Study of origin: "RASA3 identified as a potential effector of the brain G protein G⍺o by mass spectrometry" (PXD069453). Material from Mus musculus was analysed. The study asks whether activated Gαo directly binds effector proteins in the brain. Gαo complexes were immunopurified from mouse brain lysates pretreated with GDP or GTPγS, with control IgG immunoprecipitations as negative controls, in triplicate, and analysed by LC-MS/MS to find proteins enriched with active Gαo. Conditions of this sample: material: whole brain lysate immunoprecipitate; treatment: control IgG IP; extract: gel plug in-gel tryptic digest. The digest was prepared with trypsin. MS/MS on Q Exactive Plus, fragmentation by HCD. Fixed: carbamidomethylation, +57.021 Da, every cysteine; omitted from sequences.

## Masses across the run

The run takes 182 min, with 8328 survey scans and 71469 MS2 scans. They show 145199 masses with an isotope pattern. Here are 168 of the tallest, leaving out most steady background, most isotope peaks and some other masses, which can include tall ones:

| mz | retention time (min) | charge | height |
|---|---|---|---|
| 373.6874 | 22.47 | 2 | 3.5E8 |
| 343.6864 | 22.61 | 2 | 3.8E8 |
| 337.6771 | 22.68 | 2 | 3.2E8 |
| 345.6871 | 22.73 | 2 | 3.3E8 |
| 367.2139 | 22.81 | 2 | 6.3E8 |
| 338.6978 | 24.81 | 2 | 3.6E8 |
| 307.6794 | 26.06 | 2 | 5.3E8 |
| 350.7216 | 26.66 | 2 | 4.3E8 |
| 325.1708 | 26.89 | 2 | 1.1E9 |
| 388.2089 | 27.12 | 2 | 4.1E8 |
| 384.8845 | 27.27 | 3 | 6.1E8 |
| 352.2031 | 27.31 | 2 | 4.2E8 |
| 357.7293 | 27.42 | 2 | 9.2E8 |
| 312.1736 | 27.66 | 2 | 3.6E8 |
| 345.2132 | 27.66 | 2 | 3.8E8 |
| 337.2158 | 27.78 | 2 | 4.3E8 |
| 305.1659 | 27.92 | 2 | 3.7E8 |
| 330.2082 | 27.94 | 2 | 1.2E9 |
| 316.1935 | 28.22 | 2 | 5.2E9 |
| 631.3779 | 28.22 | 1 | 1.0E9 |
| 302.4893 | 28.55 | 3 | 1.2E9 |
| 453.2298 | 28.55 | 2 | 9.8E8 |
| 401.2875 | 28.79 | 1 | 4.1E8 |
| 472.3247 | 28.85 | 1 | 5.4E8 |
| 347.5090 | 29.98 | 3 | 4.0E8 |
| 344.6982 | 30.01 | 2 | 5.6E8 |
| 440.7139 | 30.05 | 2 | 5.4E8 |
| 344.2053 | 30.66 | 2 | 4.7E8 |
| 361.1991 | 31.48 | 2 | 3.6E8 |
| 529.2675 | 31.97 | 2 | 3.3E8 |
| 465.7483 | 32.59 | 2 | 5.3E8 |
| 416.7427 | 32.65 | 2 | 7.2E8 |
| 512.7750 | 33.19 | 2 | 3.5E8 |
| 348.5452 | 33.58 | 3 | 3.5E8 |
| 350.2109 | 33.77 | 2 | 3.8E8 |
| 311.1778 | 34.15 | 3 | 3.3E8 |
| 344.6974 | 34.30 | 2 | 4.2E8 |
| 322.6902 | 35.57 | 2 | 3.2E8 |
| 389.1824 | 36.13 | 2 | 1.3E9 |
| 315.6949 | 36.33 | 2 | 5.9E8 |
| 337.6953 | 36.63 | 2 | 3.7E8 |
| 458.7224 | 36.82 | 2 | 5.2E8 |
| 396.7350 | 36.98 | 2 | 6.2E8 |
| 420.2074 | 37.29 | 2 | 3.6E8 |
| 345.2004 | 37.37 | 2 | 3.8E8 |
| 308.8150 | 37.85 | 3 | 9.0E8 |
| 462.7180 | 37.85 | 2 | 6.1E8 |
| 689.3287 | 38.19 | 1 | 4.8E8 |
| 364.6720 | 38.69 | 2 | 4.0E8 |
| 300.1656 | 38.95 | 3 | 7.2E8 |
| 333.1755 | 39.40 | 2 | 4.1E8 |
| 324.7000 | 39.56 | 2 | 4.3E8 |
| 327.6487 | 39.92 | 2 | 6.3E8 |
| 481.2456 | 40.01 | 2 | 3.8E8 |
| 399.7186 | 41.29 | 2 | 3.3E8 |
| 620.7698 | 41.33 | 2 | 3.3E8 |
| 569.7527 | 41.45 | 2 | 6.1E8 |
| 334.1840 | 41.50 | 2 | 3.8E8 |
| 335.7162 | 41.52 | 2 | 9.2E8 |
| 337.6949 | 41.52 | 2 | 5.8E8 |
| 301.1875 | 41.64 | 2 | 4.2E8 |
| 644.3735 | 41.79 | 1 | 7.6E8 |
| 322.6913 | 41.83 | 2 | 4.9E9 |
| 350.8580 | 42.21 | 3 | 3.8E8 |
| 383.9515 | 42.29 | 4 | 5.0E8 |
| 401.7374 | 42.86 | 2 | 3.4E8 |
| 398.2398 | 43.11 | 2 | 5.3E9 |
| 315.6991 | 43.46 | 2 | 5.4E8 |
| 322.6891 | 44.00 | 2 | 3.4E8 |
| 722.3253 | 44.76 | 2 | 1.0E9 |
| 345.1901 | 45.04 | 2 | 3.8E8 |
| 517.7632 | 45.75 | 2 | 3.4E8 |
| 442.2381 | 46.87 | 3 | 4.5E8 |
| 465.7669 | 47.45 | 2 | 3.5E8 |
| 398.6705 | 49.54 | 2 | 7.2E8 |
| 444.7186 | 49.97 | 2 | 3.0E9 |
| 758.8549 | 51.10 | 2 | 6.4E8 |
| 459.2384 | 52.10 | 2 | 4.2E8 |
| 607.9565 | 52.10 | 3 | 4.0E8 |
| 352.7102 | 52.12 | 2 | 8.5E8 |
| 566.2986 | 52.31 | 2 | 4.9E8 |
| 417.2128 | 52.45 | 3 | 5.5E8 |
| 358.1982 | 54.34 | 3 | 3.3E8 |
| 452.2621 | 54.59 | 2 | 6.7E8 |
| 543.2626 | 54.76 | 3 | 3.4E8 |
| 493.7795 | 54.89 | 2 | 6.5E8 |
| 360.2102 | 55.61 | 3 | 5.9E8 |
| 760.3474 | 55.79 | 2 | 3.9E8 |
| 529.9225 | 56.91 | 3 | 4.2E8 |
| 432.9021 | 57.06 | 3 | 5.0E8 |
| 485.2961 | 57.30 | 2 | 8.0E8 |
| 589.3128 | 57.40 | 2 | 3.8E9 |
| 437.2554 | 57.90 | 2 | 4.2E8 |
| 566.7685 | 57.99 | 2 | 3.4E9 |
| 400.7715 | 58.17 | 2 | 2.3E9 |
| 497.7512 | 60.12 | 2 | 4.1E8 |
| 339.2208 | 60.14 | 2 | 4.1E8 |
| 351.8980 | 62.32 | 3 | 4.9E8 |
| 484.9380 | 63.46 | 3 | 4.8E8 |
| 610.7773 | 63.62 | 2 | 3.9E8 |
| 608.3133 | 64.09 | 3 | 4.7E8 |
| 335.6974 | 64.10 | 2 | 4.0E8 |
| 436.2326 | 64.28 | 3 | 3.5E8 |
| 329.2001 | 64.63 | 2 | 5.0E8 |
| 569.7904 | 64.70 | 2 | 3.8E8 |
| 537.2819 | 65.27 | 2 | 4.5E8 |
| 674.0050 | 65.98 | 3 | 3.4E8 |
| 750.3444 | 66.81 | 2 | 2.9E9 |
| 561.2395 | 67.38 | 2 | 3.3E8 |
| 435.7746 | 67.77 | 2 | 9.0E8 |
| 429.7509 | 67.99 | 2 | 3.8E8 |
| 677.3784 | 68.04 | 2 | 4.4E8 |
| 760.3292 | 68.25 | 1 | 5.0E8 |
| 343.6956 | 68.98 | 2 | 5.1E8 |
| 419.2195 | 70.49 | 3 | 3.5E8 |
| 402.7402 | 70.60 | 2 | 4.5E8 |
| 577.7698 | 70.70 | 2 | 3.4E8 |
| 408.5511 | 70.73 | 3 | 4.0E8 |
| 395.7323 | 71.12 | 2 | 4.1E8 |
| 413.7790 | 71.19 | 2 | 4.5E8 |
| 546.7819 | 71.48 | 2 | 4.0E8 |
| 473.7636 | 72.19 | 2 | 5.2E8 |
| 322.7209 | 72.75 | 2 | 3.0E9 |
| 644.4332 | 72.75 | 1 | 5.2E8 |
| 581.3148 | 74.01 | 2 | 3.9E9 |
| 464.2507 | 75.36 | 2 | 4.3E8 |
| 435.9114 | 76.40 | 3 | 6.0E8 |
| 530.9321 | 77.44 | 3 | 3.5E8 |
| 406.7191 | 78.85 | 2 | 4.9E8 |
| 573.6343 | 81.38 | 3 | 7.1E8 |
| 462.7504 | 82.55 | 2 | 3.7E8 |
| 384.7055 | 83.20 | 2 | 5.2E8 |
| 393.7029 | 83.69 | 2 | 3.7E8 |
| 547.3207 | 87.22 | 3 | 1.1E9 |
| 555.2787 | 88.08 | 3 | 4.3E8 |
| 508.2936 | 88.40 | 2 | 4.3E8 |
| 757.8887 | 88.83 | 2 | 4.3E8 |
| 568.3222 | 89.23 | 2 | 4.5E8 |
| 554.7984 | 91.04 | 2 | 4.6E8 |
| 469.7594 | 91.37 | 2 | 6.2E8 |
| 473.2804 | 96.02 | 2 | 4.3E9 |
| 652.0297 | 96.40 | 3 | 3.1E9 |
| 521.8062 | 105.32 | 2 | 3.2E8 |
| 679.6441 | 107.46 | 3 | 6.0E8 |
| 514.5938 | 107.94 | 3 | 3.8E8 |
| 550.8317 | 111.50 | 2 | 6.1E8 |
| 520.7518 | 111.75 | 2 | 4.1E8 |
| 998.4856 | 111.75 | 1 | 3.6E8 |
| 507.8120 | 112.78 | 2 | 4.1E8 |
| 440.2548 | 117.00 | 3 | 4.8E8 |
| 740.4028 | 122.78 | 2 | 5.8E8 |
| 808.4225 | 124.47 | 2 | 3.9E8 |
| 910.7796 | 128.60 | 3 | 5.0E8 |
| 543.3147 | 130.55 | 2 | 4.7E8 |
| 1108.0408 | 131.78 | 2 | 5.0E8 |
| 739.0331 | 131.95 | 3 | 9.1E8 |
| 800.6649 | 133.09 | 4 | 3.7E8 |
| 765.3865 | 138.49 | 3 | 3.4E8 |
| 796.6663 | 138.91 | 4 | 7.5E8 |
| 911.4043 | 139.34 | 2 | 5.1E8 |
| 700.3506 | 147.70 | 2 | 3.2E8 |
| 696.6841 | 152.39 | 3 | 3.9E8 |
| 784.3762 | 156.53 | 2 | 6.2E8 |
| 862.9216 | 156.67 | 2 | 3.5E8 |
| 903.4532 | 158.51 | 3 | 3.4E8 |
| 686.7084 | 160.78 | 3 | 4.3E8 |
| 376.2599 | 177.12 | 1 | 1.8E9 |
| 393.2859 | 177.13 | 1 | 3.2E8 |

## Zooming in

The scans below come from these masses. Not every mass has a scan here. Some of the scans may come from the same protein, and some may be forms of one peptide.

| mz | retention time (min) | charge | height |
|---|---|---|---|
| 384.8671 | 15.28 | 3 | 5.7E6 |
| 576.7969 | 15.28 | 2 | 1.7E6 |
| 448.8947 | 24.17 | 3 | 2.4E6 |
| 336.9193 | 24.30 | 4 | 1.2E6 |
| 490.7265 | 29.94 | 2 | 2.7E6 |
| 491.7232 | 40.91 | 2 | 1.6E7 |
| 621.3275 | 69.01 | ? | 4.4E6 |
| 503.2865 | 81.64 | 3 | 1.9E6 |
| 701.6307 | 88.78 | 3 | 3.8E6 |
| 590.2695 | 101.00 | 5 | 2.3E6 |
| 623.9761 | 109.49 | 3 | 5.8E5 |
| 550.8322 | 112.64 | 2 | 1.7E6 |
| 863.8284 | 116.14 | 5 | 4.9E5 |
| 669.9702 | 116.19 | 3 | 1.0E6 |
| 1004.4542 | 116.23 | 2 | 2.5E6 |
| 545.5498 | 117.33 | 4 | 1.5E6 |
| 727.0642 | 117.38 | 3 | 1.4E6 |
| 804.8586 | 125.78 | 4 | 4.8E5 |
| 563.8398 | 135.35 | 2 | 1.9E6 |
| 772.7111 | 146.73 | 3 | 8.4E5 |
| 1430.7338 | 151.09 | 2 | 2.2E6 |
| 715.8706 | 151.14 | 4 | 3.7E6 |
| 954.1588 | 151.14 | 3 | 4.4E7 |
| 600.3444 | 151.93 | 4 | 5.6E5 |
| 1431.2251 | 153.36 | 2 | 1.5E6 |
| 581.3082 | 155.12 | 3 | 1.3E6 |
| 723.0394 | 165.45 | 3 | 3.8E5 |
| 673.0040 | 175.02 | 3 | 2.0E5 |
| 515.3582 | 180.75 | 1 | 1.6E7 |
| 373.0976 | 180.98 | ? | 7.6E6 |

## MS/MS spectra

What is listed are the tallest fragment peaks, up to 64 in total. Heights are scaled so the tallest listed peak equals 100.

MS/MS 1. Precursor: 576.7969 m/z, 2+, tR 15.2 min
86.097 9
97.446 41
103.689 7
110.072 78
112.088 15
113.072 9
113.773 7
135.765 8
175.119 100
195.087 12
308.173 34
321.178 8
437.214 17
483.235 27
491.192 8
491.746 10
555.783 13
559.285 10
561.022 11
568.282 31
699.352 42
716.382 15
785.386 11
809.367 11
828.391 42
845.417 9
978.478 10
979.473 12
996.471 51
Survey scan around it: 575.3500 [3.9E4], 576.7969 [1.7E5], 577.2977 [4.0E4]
Proposed peptides:
1. LGHEEQQRR [probable, 95%]
Assigned peaks:
- y1, 175.119
- y5, 716.382
- y6, 845.417
- y7(2+), 491.746
- b3, 308.173
- b4, 437.214
- b8, 978.478
- y5-17, 699.352
- y6-17, 828.391
- y7-17(2+), 483.235
- precursor-17(2+), 568.282
- int. GH, 195.087
- immonium L/I, 86.097
- immonium H, 110.072
- immonium R-17, 112.088

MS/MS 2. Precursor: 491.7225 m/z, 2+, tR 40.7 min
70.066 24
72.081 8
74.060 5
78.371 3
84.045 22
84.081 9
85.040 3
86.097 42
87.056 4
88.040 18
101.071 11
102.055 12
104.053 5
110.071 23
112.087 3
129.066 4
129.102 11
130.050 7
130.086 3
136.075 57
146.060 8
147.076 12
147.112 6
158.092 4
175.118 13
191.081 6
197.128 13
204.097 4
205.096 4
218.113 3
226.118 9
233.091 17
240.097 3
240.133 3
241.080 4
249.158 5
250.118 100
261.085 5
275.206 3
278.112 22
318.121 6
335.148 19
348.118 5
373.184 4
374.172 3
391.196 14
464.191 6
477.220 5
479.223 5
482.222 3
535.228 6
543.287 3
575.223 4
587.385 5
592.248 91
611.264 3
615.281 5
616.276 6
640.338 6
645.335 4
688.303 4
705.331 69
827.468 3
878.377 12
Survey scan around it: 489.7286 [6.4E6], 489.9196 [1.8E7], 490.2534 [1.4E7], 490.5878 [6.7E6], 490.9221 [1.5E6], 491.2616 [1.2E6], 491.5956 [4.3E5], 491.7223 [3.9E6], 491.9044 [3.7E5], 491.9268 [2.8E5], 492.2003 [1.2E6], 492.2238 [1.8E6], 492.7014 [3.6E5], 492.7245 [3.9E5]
Proposed peptides:
1. NYLGAECR [confident, 99%]
Assigned peaks:
- y1, 175.118
- y2, 335.148
- y3, 464.191
- y4, 535.228
- y5, 592.248
- y6, 705.331
- b2, 278.112
- b3, 391.196
- y1-17, 158.092
- y2-17, 318.121
- y5-17, 575.223
- y6-17, 688.303
- b2-17, 261.085
- b3-18, 373.184
- b3-17, 374.172
- a1, 87.056
- a2, 250.118
- int. GA-28, 101.071
- int. GA, 129.066
- immonium E-18, 84.045
- immonium L/I, 86.097
- immonium E, 102.055
- immonium R-17, 112.087
- immonium Y, 136.075

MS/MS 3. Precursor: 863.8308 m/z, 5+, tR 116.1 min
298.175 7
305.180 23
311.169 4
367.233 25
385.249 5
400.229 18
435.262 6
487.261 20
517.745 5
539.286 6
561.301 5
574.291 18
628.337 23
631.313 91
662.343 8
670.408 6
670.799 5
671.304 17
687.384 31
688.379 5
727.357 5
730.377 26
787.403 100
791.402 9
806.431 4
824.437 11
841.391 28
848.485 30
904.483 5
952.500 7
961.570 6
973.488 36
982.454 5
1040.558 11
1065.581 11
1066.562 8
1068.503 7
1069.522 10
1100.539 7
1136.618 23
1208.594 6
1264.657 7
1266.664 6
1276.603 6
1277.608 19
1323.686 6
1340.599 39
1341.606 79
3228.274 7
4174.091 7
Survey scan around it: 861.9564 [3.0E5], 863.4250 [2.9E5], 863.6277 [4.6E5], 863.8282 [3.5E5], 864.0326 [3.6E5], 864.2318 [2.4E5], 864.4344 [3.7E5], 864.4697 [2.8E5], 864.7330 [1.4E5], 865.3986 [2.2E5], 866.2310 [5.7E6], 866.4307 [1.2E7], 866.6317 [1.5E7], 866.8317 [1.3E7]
Proposed peptides:
1. VKELTVNPAAAGDVHPIMHHPPSQIDDLETQWGVGSSPQR picked at isotope +1 [possible, 40%]
2. VKELTVNPAAAGDVHPIMHHPPSQ[+0.9840]IDDLETQWGVGSSPQR [unlikely, 10%]
3. VKELTVNPAAAGDVHPIMHHPPSQIDDLETQ[+0.9840]WGVGSSPQR [unlikely, 5%]
The 1 Da shift has two readings: isotope or deamidation.
Assigned peaks for the leading candidate:
- y3, 400.229
- y4, 487.261
- y5, 574.291
- y6, 631.313
- y7, 730.377
- y8, 787.403
- y9, 973.488
- b6, 670.408
- b13, 1266.664
- int. VNP, 311.169

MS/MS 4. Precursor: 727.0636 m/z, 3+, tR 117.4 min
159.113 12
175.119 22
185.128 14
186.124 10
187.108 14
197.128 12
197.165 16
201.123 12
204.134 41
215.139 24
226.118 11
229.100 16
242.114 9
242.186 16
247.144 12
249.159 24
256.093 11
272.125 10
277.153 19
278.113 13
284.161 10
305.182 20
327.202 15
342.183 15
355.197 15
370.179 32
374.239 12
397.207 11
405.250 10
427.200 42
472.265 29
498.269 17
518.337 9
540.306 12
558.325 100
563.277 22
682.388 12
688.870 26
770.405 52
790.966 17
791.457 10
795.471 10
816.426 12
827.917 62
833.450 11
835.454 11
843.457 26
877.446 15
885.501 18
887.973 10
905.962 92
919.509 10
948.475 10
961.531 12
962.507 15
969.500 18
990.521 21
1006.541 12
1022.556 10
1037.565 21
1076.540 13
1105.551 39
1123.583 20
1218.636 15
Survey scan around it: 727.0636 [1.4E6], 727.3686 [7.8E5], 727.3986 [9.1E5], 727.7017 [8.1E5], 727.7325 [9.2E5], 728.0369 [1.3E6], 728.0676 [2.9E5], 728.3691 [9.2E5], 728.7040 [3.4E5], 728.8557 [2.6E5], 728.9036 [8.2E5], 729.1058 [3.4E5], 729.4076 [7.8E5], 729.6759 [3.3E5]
Proposed peptides:
1. KLYLNSNKLDFDGLPSGIGK [confident, 99%]
Assigned peaks:
- y2, 204.134
- y3(2+), 159.113
- y4, 374.239
- y6, 558.325
- y9, 843.457
- y10, 990.521
- y11, 1105.551
- y12, 1218.636
- y17(2+), 887.973
- y18(2+), 969.500
- b2, 242.186
- b3, 405.250
- b4, 518.337
- b7, 833.450
- y2-18, 186.124
- y2-17, 187.108
- y7-18(2+), 327.202
- b7-17, 816.426
- int. PSG, 242.114
- int. GLPS, 355.197

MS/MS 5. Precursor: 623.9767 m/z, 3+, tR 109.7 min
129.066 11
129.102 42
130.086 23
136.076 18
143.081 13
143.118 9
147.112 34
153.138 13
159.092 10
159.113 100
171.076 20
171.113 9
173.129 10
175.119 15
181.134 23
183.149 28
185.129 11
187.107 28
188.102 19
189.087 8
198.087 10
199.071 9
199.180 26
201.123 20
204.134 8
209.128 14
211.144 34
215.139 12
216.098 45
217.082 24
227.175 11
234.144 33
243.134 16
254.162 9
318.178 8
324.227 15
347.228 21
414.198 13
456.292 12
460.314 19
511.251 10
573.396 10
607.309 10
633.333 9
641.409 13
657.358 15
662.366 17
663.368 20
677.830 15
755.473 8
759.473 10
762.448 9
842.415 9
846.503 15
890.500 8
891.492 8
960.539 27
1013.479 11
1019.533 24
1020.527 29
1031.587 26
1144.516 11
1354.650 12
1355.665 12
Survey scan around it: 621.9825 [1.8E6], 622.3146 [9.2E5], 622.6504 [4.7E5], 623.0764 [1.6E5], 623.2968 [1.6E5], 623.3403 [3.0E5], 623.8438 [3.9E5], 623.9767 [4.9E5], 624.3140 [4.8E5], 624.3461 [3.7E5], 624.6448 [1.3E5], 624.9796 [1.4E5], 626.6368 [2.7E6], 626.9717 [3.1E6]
Proposed peptides:
1. SVSELPIMHQDW[+15.9949]LNGK [likely, 70%]
Assigned peaks:
- y1, 147.112
- y2, 204.134
- y3, 318.178
- y5, 633.333
- y8, 1013.479
- y9, 1144.516
- y11, 1354.650
- y11(2+), 677.830
- y14(2+), 842.415
- b2, 187.107
- y1-18, 129.102
- y1-17, 130.086
- a2, 159.113
- int. LPI, 324.227
- immonium W, 159.092
- y11 M+1, 1355.665

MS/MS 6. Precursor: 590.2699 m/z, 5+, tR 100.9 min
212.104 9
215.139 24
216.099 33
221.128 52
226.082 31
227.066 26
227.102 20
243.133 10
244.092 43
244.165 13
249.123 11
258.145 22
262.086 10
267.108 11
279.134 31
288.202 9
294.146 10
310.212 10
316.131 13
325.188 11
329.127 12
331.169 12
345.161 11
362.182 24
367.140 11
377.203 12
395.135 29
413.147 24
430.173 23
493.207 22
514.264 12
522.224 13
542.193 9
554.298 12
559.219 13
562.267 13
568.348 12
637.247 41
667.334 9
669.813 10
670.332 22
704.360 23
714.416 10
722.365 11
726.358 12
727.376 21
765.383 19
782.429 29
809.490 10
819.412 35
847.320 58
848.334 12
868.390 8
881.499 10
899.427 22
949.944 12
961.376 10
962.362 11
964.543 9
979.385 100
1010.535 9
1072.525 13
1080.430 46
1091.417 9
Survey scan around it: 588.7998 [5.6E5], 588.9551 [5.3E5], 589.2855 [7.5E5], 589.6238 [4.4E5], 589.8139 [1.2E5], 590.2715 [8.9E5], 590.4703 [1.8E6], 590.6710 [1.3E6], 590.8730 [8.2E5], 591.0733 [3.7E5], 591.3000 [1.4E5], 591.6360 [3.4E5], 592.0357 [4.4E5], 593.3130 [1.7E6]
Proposed peptides:
1. [+42.0106]-SNWEAGNTFTCSVLHEGLHNHHTEK [unlikely, 35%]
Assigned peaks:
- y3, 377.203
- y4, 514.264
- y9, 1072.525
- y11(2+), 669.813
- y12(2+), 726.358
- y14(2+), 819.412
- y15(2+), 899.427
- y16(2+), 949.944
- b2, 244.092
- b3, 430.173
- b4, 559.219
- y2-18, 258.145
- y4-17(2+), 249.123
- b2-18, 226.082
- b2-17, 227.066
- b3-17, 413.147
- b4-17, 542.193
- a2, 216.099

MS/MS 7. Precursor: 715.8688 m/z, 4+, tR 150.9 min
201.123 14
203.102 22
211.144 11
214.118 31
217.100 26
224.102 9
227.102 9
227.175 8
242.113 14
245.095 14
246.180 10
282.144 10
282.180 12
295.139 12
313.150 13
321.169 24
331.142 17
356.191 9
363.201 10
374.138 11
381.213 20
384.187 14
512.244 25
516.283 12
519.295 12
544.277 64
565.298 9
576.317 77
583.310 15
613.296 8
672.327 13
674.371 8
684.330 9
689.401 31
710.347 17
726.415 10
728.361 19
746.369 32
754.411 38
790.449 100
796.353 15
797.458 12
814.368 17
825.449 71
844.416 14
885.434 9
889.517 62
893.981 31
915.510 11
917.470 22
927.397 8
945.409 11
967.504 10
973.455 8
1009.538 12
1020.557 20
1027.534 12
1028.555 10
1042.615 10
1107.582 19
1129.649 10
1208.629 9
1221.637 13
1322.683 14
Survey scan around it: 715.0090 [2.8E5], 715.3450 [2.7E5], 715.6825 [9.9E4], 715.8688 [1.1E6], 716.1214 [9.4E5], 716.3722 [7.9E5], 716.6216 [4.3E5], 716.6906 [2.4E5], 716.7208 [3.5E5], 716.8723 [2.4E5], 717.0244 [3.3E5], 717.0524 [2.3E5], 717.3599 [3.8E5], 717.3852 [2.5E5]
Proposed peptides:
1. TTPPSVYPLAPGSAAQTNSMVTLGCLVK [confident, 99%]
Assigned peaks:
- y2, 246.180
- y4, 519.295
- y5, 576.317
- y6, 689.401
- y7, 790.449
- y8, 889.517
- y9, 1020.557
- y10, 1107.582
- y11, 1221.637
- y12, 1322.683
- y18(2+), 917.470
- y20(2+), 1009.538
- b2, 203.102
- b6, 583.310
- b7, 746.369
- b10, 1027.534
- b3-18, 282.144
- b6-18, 565.298
- b7-18, 728.361
- int. VT, 201.123
- int. PL, 211.144
- int. PGS-18, 224.102
- int. PGS, 242.113
- int. PLA, 282.180
- int. APGS, 313.150
- int. LGC, 331.142
- int. PPSV, 381.213
- int. PGSAA, 384.187
- int. PGSAAQ, 512.244
- int. PPSVY, 544.277

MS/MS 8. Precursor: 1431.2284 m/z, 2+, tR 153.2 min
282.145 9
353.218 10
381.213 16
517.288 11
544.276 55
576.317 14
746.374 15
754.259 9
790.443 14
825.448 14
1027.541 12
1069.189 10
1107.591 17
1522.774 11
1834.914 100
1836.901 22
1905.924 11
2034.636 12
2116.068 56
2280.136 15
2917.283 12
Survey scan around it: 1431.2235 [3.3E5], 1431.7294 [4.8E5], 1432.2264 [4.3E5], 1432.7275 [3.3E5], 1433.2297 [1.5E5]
Compared with scan 7, this peptide measures about 1.00 Da heavier. Recurring here: scan 7's b7, b10, y5, y7 and y10.
Proposed peptides:
1. TTPPSVYPLAPGSAAQTN[+0.9840]SMVTLGCLVK [likely, 75%]
2. TTPPSVYPLAPGSAAQ[+0.9840]TNSMVTLGCLVK [unlikely, 15%]
These differ only in where the modification sits.
Assigned peaks for the leading candidate:
- y5, 576.317
- y7, 790.443
- y10, 1107.591
- y14, 1522.774
- y18, 1834.914
- y19, 1905.924
- y21, 2116.068
- b7, 746.374
- b10, 1027.541
- b3-18, 282.145
- int. PPSV, 381.213
- int. PPSVY, 544.276

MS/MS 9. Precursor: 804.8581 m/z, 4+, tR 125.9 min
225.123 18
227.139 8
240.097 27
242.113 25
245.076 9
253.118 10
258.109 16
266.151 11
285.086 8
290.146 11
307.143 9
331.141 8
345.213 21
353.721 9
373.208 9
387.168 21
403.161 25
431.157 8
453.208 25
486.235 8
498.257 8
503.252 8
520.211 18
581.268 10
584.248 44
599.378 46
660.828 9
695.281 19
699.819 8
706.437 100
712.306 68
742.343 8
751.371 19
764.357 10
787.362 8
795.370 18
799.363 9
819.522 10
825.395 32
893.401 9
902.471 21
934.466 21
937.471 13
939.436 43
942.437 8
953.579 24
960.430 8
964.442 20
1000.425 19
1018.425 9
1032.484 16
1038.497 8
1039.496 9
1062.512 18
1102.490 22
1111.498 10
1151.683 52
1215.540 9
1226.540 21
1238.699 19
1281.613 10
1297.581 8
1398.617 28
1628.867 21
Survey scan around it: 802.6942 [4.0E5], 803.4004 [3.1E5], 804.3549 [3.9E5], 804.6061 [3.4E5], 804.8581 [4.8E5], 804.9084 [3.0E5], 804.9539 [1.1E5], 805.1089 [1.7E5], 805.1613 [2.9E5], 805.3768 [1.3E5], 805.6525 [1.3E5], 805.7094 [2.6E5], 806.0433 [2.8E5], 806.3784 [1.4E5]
Proposed peptides:
1. QQFVEYDKNSDGAVTWDEYNIQMYDR picked at isotope +2 [probable, 85%]
Assigned peaks:
- y2, 290.146
- y3, 453.208
- y4, 584.248
- y5, 712.306
- y6, 825.395
- y7, 939.436
- y8, 1102.490
- b4, 503.252
- b6, 795.370
- b8, 1038.497
- y5-17, 695.281
- y14-18(2+), 893.401
- b2-17, 240.097
- b3-17, 387.168
- b4-17, 486.235
- int. TWD, 403.161
- int. WDE, 431.157
- b8 M+1, 1039.496

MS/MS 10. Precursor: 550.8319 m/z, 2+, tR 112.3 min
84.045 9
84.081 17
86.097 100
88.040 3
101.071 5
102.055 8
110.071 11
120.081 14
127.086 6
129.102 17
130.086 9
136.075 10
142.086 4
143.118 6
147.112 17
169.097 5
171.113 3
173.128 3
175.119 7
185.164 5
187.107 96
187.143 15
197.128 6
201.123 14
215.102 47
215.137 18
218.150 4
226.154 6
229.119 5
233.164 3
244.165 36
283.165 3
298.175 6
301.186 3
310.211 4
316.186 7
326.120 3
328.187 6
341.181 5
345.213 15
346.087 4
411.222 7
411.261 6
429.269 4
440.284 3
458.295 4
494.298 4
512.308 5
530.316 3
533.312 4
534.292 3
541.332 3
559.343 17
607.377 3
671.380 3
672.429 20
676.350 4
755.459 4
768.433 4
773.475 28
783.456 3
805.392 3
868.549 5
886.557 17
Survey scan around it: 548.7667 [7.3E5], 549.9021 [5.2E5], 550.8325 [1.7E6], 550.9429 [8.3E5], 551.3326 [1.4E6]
Proposed peptides:
1. DVLTITLTPK [confident, 99%]
Assigned peaks:
- y1, 147.112
- y2, 244.165
- y3, 345.213
- y4, 458.295
- y5, 559.343
- y6, 672.429
- y7, 773.475
- y8, 886.557
- b2, 215.102
- b3, 328.187
- y1-18, 129.102
- y1-17, 130.086
- y2-18, 226.154
- y4-18, 440.284
- y5-18, 541.332
- y7-18, 755.459
- y8-18, 868.549
- b4-18, 411.222
- a1, 88.040
- a2, 187.107
- int. LT-28, 187.143
- int. LT-18, 197.128
- int. LT, 215.137
- int. TIT-18, 298.175
- int. TIT, 316.186
- int. LTIT, 429.269
- immonium K-17, 84.081
- immonium L/I, 86.097

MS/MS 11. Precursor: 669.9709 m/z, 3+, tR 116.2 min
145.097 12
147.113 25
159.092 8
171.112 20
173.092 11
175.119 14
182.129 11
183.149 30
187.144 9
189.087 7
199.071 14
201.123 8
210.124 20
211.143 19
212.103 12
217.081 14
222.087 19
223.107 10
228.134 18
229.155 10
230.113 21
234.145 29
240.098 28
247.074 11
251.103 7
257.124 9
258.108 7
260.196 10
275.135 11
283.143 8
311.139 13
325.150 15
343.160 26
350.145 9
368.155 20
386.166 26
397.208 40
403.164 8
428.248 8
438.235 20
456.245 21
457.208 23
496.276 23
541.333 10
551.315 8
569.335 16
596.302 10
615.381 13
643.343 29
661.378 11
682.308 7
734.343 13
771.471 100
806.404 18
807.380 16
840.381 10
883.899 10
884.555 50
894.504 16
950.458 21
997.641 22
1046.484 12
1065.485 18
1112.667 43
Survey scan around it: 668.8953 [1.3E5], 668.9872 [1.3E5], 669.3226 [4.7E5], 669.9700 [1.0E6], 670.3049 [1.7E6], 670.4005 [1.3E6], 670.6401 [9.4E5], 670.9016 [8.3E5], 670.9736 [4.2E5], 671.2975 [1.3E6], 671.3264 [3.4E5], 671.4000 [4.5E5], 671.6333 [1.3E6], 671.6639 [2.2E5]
Proposed peptides:
1. [+42.0106]-NTQPIMDTDGSYFVYSK [probable, 85%]
Assigned peaks:
- y1, 147.113
- y2, 234.145
- y3, 397.208
- y4, 496.276
- y5, 643.343
- y6, 806.404
- y8, 950.458
- y9, 1065.485
- b2, 258.108
- b3, 386.166
- b5, 596.302
- b2-18, 240.098
- b3-18, 368.155
- a2, 230.113
- int. PIMD, 457.208

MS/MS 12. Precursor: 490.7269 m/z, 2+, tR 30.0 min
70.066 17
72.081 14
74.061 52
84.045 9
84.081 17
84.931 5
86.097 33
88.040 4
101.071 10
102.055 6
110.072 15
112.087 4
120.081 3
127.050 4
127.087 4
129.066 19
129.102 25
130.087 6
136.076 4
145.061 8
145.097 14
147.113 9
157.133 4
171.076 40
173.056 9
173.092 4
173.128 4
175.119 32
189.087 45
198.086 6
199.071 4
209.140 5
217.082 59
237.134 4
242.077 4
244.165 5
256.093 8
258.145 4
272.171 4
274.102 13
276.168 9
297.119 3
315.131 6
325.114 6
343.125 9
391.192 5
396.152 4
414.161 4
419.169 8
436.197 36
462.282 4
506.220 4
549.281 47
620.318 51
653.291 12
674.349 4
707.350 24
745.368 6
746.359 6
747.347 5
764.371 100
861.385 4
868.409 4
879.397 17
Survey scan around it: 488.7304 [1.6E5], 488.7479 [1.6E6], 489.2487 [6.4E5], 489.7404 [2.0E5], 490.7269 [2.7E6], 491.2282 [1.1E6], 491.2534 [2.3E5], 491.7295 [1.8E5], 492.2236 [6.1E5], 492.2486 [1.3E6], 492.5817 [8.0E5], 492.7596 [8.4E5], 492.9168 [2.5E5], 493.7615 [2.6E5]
Proposed peptides:
1. TN[+0.9840]GSALCTR [confident, 99%]
Assigned peaks:
- y1, 175.119
- y2, 276.168
- y3, 436.197
- y4, 549.281
- y5, 620.318
- y6, 707.350
- y7, 764.371
- y8, 879.397
- b2, 217.082
- b3, 274.102
- y3-17, 419.169
- y7-18, 746.359
- y7-17, 747.347
- y8-18, 861.385
- b2-18, 199.071
- b3-18, 256.093
- b4-18, 343.125
- b5-18, 414.161
- a1, 74.061
- a2, 189.087
- int. GS-18, 127.050
- int. GS, 145.061
- int. N[+0.9840]G, 173.056
- immonium L/I, 86.097
- immonium R-17, 112.087

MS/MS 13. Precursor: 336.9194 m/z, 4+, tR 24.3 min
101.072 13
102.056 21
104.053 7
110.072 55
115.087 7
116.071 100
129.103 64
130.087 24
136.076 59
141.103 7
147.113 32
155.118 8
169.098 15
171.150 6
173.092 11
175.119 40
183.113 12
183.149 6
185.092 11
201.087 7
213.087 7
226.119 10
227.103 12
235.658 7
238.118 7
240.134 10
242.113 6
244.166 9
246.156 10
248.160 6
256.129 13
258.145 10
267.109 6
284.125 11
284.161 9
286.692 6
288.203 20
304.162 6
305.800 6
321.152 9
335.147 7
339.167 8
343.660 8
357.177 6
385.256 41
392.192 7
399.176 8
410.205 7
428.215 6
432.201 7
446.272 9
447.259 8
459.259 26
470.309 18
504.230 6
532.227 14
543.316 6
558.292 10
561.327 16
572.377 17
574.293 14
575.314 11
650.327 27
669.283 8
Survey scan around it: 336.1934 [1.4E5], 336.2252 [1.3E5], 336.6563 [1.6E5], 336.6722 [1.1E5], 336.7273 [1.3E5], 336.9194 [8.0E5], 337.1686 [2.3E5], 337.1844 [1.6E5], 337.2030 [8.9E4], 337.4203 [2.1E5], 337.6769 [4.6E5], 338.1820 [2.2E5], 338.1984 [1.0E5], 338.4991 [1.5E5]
Proposed peptides:
1. HEQHHQYPLR [confident, 99%]
Assigned peaks:
- y1, 175.119
- y2, 288.203
- y3, 385.256
- b2, 267.109
- b4, 532.227
- b5, 669.283
- b5(2+), 335.147
- b6(2+), 399.176
- a4, 504.230
- immonium Q, 101.072
- immonium E, 102.056
- immonium H, 110.072
- immonium Y, 136.076

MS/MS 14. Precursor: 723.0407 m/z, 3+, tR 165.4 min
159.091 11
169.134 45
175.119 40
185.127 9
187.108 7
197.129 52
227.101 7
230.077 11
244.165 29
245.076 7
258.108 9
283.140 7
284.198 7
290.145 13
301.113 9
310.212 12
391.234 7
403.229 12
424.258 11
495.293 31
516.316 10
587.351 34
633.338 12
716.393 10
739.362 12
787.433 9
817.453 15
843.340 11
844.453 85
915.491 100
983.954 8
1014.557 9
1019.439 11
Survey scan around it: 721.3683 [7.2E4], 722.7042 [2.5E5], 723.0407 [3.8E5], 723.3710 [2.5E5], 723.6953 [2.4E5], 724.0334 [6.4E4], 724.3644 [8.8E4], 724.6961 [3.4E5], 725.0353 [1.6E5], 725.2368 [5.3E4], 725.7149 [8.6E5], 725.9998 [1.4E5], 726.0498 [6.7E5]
Proposed peptides: no reliable match

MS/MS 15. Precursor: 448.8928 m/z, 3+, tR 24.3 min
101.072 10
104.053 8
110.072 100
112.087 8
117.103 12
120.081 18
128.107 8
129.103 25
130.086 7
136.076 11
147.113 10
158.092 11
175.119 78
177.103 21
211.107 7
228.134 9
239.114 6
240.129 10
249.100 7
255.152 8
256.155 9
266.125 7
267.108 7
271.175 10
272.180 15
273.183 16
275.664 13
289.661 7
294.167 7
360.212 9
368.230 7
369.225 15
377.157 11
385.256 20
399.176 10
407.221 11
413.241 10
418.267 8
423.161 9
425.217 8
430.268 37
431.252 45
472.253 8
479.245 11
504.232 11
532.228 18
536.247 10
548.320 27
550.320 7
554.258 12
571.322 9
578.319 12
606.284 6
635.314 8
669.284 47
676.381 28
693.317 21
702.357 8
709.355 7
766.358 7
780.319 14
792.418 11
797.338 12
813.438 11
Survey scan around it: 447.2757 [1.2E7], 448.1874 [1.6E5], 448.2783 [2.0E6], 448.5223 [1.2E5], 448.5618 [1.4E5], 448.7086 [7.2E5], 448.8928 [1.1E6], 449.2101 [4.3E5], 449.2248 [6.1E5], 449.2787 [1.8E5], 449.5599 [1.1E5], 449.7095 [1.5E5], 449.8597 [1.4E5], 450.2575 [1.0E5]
Same neutral mass as scan 13, at another charge and at about the same time. The peaks in common include that scan's b2, b4, b5, b6(2+), y1 and y3.
Proposed peptides:
1. HEQHHQYPLR [probable, 90%]
Assigned peaks:
- y1, 175.119
- y3, 385.256
- y4, 548.320
- y5, 676.381
- y6, 813.438
- y6(2+), 407.221
- b2, 267.108
- b4, 532.228
- b5, 669.284
- b6, 797.338
- b6(2+), 399.176
- y1-17, 158.092
- y2-17, 271.175
- y3-17, 368.230
- b2-18, 249.100
- b3-18, 377.157
- b6-17, 780.319
- a2, 239.114
- a4, 504.232
- int. QH, 266.125
- immonium Q, 101.072
- immonium H, 110.072
- immonium R-17, 112.087
- immonium Y, 136.076

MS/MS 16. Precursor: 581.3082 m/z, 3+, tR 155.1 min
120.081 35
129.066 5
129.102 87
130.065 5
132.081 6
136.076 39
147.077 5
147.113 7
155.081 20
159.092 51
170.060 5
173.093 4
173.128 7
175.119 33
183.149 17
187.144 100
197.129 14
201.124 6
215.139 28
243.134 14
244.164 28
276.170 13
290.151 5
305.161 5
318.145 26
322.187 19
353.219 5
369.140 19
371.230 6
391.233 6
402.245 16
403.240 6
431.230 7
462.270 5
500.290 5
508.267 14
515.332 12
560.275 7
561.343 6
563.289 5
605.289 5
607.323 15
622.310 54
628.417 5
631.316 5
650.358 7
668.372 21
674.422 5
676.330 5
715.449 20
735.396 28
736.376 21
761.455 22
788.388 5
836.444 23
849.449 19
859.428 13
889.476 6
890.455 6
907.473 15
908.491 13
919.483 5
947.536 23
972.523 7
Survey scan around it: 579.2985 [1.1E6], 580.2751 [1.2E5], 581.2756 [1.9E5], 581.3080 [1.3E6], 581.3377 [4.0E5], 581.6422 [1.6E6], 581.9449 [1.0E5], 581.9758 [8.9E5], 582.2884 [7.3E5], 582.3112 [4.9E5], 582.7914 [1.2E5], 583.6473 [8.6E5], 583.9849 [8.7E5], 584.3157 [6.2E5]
Proposed peptides:
1. FKPGYLEATLNWFR [confident, 99%]
Assigned peaks:
- y1, 175.119
- y2, 322.187
- y3, 508.267
- y4, 622.310
- y5, 735.396
- y6, 836.444
- y7, 907.473
- b2, 276.170
- y2-17, 305.161
- y4-17, 605.289
- y7-18, 889.476
- y7-17, 890.455
- int. PGY, 318.145
- int. PGYL, 431.230
- int. PGYLE, 560.275
- immonium F, 120.081
- immonium Y, 136.076
- immonium W, 159.092

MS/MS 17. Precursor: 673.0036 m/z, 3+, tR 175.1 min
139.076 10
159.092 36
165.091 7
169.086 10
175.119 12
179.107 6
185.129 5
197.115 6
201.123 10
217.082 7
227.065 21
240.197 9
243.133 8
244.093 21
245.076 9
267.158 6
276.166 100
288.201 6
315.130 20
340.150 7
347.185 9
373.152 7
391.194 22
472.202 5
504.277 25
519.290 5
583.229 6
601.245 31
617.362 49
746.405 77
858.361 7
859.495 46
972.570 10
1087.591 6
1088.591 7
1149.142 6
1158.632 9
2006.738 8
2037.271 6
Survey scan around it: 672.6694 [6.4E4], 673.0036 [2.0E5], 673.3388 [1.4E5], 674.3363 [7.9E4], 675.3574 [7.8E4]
Proposed peptides:
1. LEQDTRAAQEQELESLR picked at isotope +1 [probable, 85%]
Assigned peaks:
- y1, 175.119
- y2, 288.201
- y4, 504.277
- y5, 617.362
- y6, 746.405
- b2, 243.133

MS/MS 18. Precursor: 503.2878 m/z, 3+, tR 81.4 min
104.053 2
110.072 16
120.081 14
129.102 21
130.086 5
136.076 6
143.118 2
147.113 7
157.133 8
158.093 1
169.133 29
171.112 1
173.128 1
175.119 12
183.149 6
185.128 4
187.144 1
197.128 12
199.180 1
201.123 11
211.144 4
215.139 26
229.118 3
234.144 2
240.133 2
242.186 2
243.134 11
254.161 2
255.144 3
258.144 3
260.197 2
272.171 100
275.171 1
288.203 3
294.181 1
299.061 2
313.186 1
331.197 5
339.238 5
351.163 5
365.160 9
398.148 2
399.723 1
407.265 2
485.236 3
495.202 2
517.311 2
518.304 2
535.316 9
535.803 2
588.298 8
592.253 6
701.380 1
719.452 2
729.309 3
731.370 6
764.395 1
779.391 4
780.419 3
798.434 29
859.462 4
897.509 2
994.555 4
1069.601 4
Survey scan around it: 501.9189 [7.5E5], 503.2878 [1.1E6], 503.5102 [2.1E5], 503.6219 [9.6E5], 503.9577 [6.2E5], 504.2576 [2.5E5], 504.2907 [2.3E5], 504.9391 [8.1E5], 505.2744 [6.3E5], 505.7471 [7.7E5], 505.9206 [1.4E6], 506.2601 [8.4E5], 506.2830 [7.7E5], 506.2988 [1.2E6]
Proposed peptides:
1. LEPVPLKGSSLDPR [probable, 90%]
Assigned peaks:
- y1, 175.119
- y2, 272.171
- y7, 731.370
- y8, 859.462
- y10, 1069.601
- b2, 243.134
- y1-17, 158.093
- y2-18, 254.161
- y2-17, 255.144
- a2, 215.139
- int. PVP, 294.181
- int. PLK, 339.238
- int. PVPL, 407.265

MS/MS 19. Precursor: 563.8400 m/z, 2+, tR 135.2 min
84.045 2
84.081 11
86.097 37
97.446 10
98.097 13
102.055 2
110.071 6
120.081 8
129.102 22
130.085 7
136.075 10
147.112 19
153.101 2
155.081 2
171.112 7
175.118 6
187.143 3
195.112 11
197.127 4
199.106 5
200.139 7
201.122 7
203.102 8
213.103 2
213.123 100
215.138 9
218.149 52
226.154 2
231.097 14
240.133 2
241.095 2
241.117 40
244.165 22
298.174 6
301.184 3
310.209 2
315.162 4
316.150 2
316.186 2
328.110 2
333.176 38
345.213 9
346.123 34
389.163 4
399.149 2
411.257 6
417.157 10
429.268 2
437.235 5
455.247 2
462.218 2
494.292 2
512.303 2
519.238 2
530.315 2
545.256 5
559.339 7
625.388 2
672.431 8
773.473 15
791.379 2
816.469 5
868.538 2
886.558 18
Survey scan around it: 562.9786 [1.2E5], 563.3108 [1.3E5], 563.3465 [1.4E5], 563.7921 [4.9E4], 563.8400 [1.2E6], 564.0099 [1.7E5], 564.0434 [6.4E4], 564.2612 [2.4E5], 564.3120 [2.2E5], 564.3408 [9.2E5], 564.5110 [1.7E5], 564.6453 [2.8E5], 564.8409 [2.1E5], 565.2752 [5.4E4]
Against scan 10, this peptide measures about 26.02 Da heavier. The peaks in common include scan 10's y1, y2, y3, y5, y6, y7 and y8. Moved by the same mass: that scan's b2 to 241.117.
Proposed peptides:
1. [+26.0157]-DVLTITLTPK [likely, 80%]
Assigned peaks:
- y1, 147.112
- y2, 244.165
- y3, 345.213
- y5, 559.339
- y6, 672.431
- y7, 773.473
- y8, 886.558
- b2, 241.117
- b4, 455.247
- y1-18, 129.102
- y1-17, 130.085
- y2-18, 226.154
- b4-18, 437.235
- a2, 213.123
- int. TP-28, 171.112
- int. LT-28, 187.143
- int. LT-18, 197.127
- int. TP, 199.106
- int. LT, 215.138
- int. TIT-18, 298.174
- int. TIT, 316.186
- int. LTIT, 429.268
- immonium K-17, 84.081
- immonium L/I, 86.097

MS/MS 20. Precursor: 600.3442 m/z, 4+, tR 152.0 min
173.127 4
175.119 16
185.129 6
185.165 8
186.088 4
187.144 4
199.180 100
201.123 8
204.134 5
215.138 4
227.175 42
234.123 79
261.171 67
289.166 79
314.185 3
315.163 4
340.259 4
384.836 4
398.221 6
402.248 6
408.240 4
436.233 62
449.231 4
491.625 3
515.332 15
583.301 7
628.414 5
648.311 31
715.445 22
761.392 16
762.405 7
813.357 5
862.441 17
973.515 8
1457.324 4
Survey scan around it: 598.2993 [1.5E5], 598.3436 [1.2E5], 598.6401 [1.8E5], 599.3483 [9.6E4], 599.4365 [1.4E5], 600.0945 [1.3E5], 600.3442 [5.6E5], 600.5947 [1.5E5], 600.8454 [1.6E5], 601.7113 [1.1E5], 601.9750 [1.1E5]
Proposed peptides: unassigned

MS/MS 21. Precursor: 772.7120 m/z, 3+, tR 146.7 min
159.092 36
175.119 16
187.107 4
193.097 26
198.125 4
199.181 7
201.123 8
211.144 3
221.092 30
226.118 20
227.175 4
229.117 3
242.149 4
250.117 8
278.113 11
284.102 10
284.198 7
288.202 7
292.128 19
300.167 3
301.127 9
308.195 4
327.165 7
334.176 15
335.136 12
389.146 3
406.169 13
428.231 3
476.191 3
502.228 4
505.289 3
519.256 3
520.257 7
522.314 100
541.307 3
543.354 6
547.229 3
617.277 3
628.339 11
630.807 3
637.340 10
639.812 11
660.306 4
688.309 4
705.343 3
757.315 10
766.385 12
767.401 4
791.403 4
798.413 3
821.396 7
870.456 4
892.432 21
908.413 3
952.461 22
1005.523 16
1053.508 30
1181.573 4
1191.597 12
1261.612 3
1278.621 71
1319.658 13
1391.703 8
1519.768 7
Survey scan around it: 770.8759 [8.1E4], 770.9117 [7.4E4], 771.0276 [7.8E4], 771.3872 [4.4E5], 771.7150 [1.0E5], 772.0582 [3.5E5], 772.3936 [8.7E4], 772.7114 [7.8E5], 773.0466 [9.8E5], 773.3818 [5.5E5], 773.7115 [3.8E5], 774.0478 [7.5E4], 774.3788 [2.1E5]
Proposed peptides:
1. GYIWNYGALPQTWEDPHLR [confident, 99%]
Assigned peaks:
- y1, 175.119
- y2, 288.202
- y4, 522.314
- y5, 637.340
- y6, 766.385
- y7, 952.461
- y8, 1053.508
- y9, 1181.573
- y10, 1278.621
- y10(2+), 639.812
- y11, 1391.703
- y13, 1519.768
- b2, 221.092
- b3, 334.176
- b4, 520.257
- y4-17, 505.289
- y10-18(2+), 630.807
- b5-17, 617.277
- a2, 193.097
- int. PQ-28, 198.125
- int. LP, 211.144
- int. PQ, 226.118
- int. GAL, 242.149
- int. NY-28, 250.117
- int. NY, 278.113
- int. YGA, 292.128
- int. WN, 301.127
- int. PQT, 327.165
- int. NYG, 335.136
- int. NYGA, 406.169
- int. PQTWED, 757.315
- immonium W, 159.092

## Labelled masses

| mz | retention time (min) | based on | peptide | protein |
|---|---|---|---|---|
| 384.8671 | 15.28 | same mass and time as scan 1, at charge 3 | LGHEEQQRR | Rcn2 |
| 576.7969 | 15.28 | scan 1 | LGHEEQQRR | Rcn2 |
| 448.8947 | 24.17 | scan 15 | HEQHHQYPLR | Pde4d |
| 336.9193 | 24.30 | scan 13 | HEQHHQYPLR | Pde4d |
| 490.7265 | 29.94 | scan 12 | TN[+0.9840]GSALCTR | Flii |
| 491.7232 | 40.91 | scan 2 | NYLGAECR | Flii |
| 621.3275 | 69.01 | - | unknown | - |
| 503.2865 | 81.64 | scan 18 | LEPVPLKGSSLDPR | Flii |
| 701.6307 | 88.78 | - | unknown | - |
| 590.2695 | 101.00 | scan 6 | [+42.0106]-SNWEAGNTFTCSVLHEGLHNHHTEK (only a guess) | Ighg1, if the peptide is right |
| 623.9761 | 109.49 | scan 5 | SVSELPIMHQDW[+15.9949]LNGK (uncertain) | Ighg1, if the peptide is right |
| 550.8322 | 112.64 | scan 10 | DVLTITLTPK | Ighg1 |
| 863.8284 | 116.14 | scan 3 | VKELTVNPAAAGDVHPIMHHPPSQIDDLETQWGVGSSPQR picked at isotope +1 (only a guess) | Kif2a, if the peptide is right |
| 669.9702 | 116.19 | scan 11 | [+42.0106]-NTQPIMDTDGSYFVYSK | Ighg1 (or a close relative) |
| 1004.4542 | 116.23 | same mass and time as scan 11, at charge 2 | [+42.0106]-NTQPIMDTDGSYFVYSK | Ighg1 (or a close relative) |
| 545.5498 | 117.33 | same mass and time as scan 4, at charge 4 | KLYLNSNKLDFDGLPSGIGK | Flii |
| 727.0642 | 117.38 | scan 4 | KLYLNSNKLDFDGLPSGIGK | Flii |
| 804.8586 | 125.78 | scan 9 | QQFVEYDKNSDGAVTWDEYNIQMYDR picked at isotope +2 | Rcn2 |
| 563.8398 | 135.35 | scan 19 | [+26.0157]-DVLTITLTPK (uncertain) | Ighg1, if the peptide is right |
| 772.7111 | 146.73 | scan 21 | GYIWNYGALPQTWEDPHLR | Ppa2 |
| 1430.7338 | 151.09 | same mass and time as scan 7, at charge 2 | TTPPSVYPLAPGSAAQTNSMVTLGCLVK | Ighg1 |
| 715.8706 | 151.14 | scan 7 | TTPPSVYPLAPGSAAQTNSMVTLGCLVK | Ighg1 |
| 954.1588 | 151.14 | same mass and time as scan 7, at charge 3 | TTPPSVYPLAPGSAAQTNSMVTLGCLVK | Ighg1 |
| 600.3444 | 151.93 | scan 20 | unknown | - |
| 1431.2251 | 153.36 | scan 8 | TTPPSVYPLAPGSAAQTN[+0.9840]SMVTLGCLVK (site uncertain) | Ighg1 |
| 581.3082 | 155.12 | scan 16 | FKPGYLEATLNWFR | Ppa2 |
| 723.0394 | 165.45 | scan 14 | unknown | - |
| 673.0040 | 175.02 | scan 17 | LEQDTRAAQEQELESLR picked at isotope +1 | Ccdc22 |
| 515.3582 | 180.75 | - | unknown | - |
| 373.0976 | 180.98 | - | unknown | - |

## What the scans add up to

- Scans 1 and 9: 2 peptides of Reticulocalbin-2 (Rcn2, Q8BP92). These scans cover residues 60-68 and 107-132 of its 320 residues.
- Scans 2, 4, 12 and 18: 4 peptides of Protein flightless-1 homolog (Flii, Q9JJ28). These scans cover residues 296-315, 570-577, 632-645 and 1063-1071 of its 1271 residues.
- Scans 7, 8, 10 and 11: 3 peptides of Ig gamma-1 chain C region, membrane-bound form (Ighg1, P01869). These scans cover residues 3-30, 126-135 and 270-286 of its 393 residues. 1 of the peptides could also come from a close relative. Scans 5, 6 and 19 may belong here too.
- Scans 16 and 21: 2 peptides of Inorganic pyrophosphatase 2, mitochondrial (Ppa2, Q91VM9). These scans cover residues 132-150 and 221-234 of its 330 residues.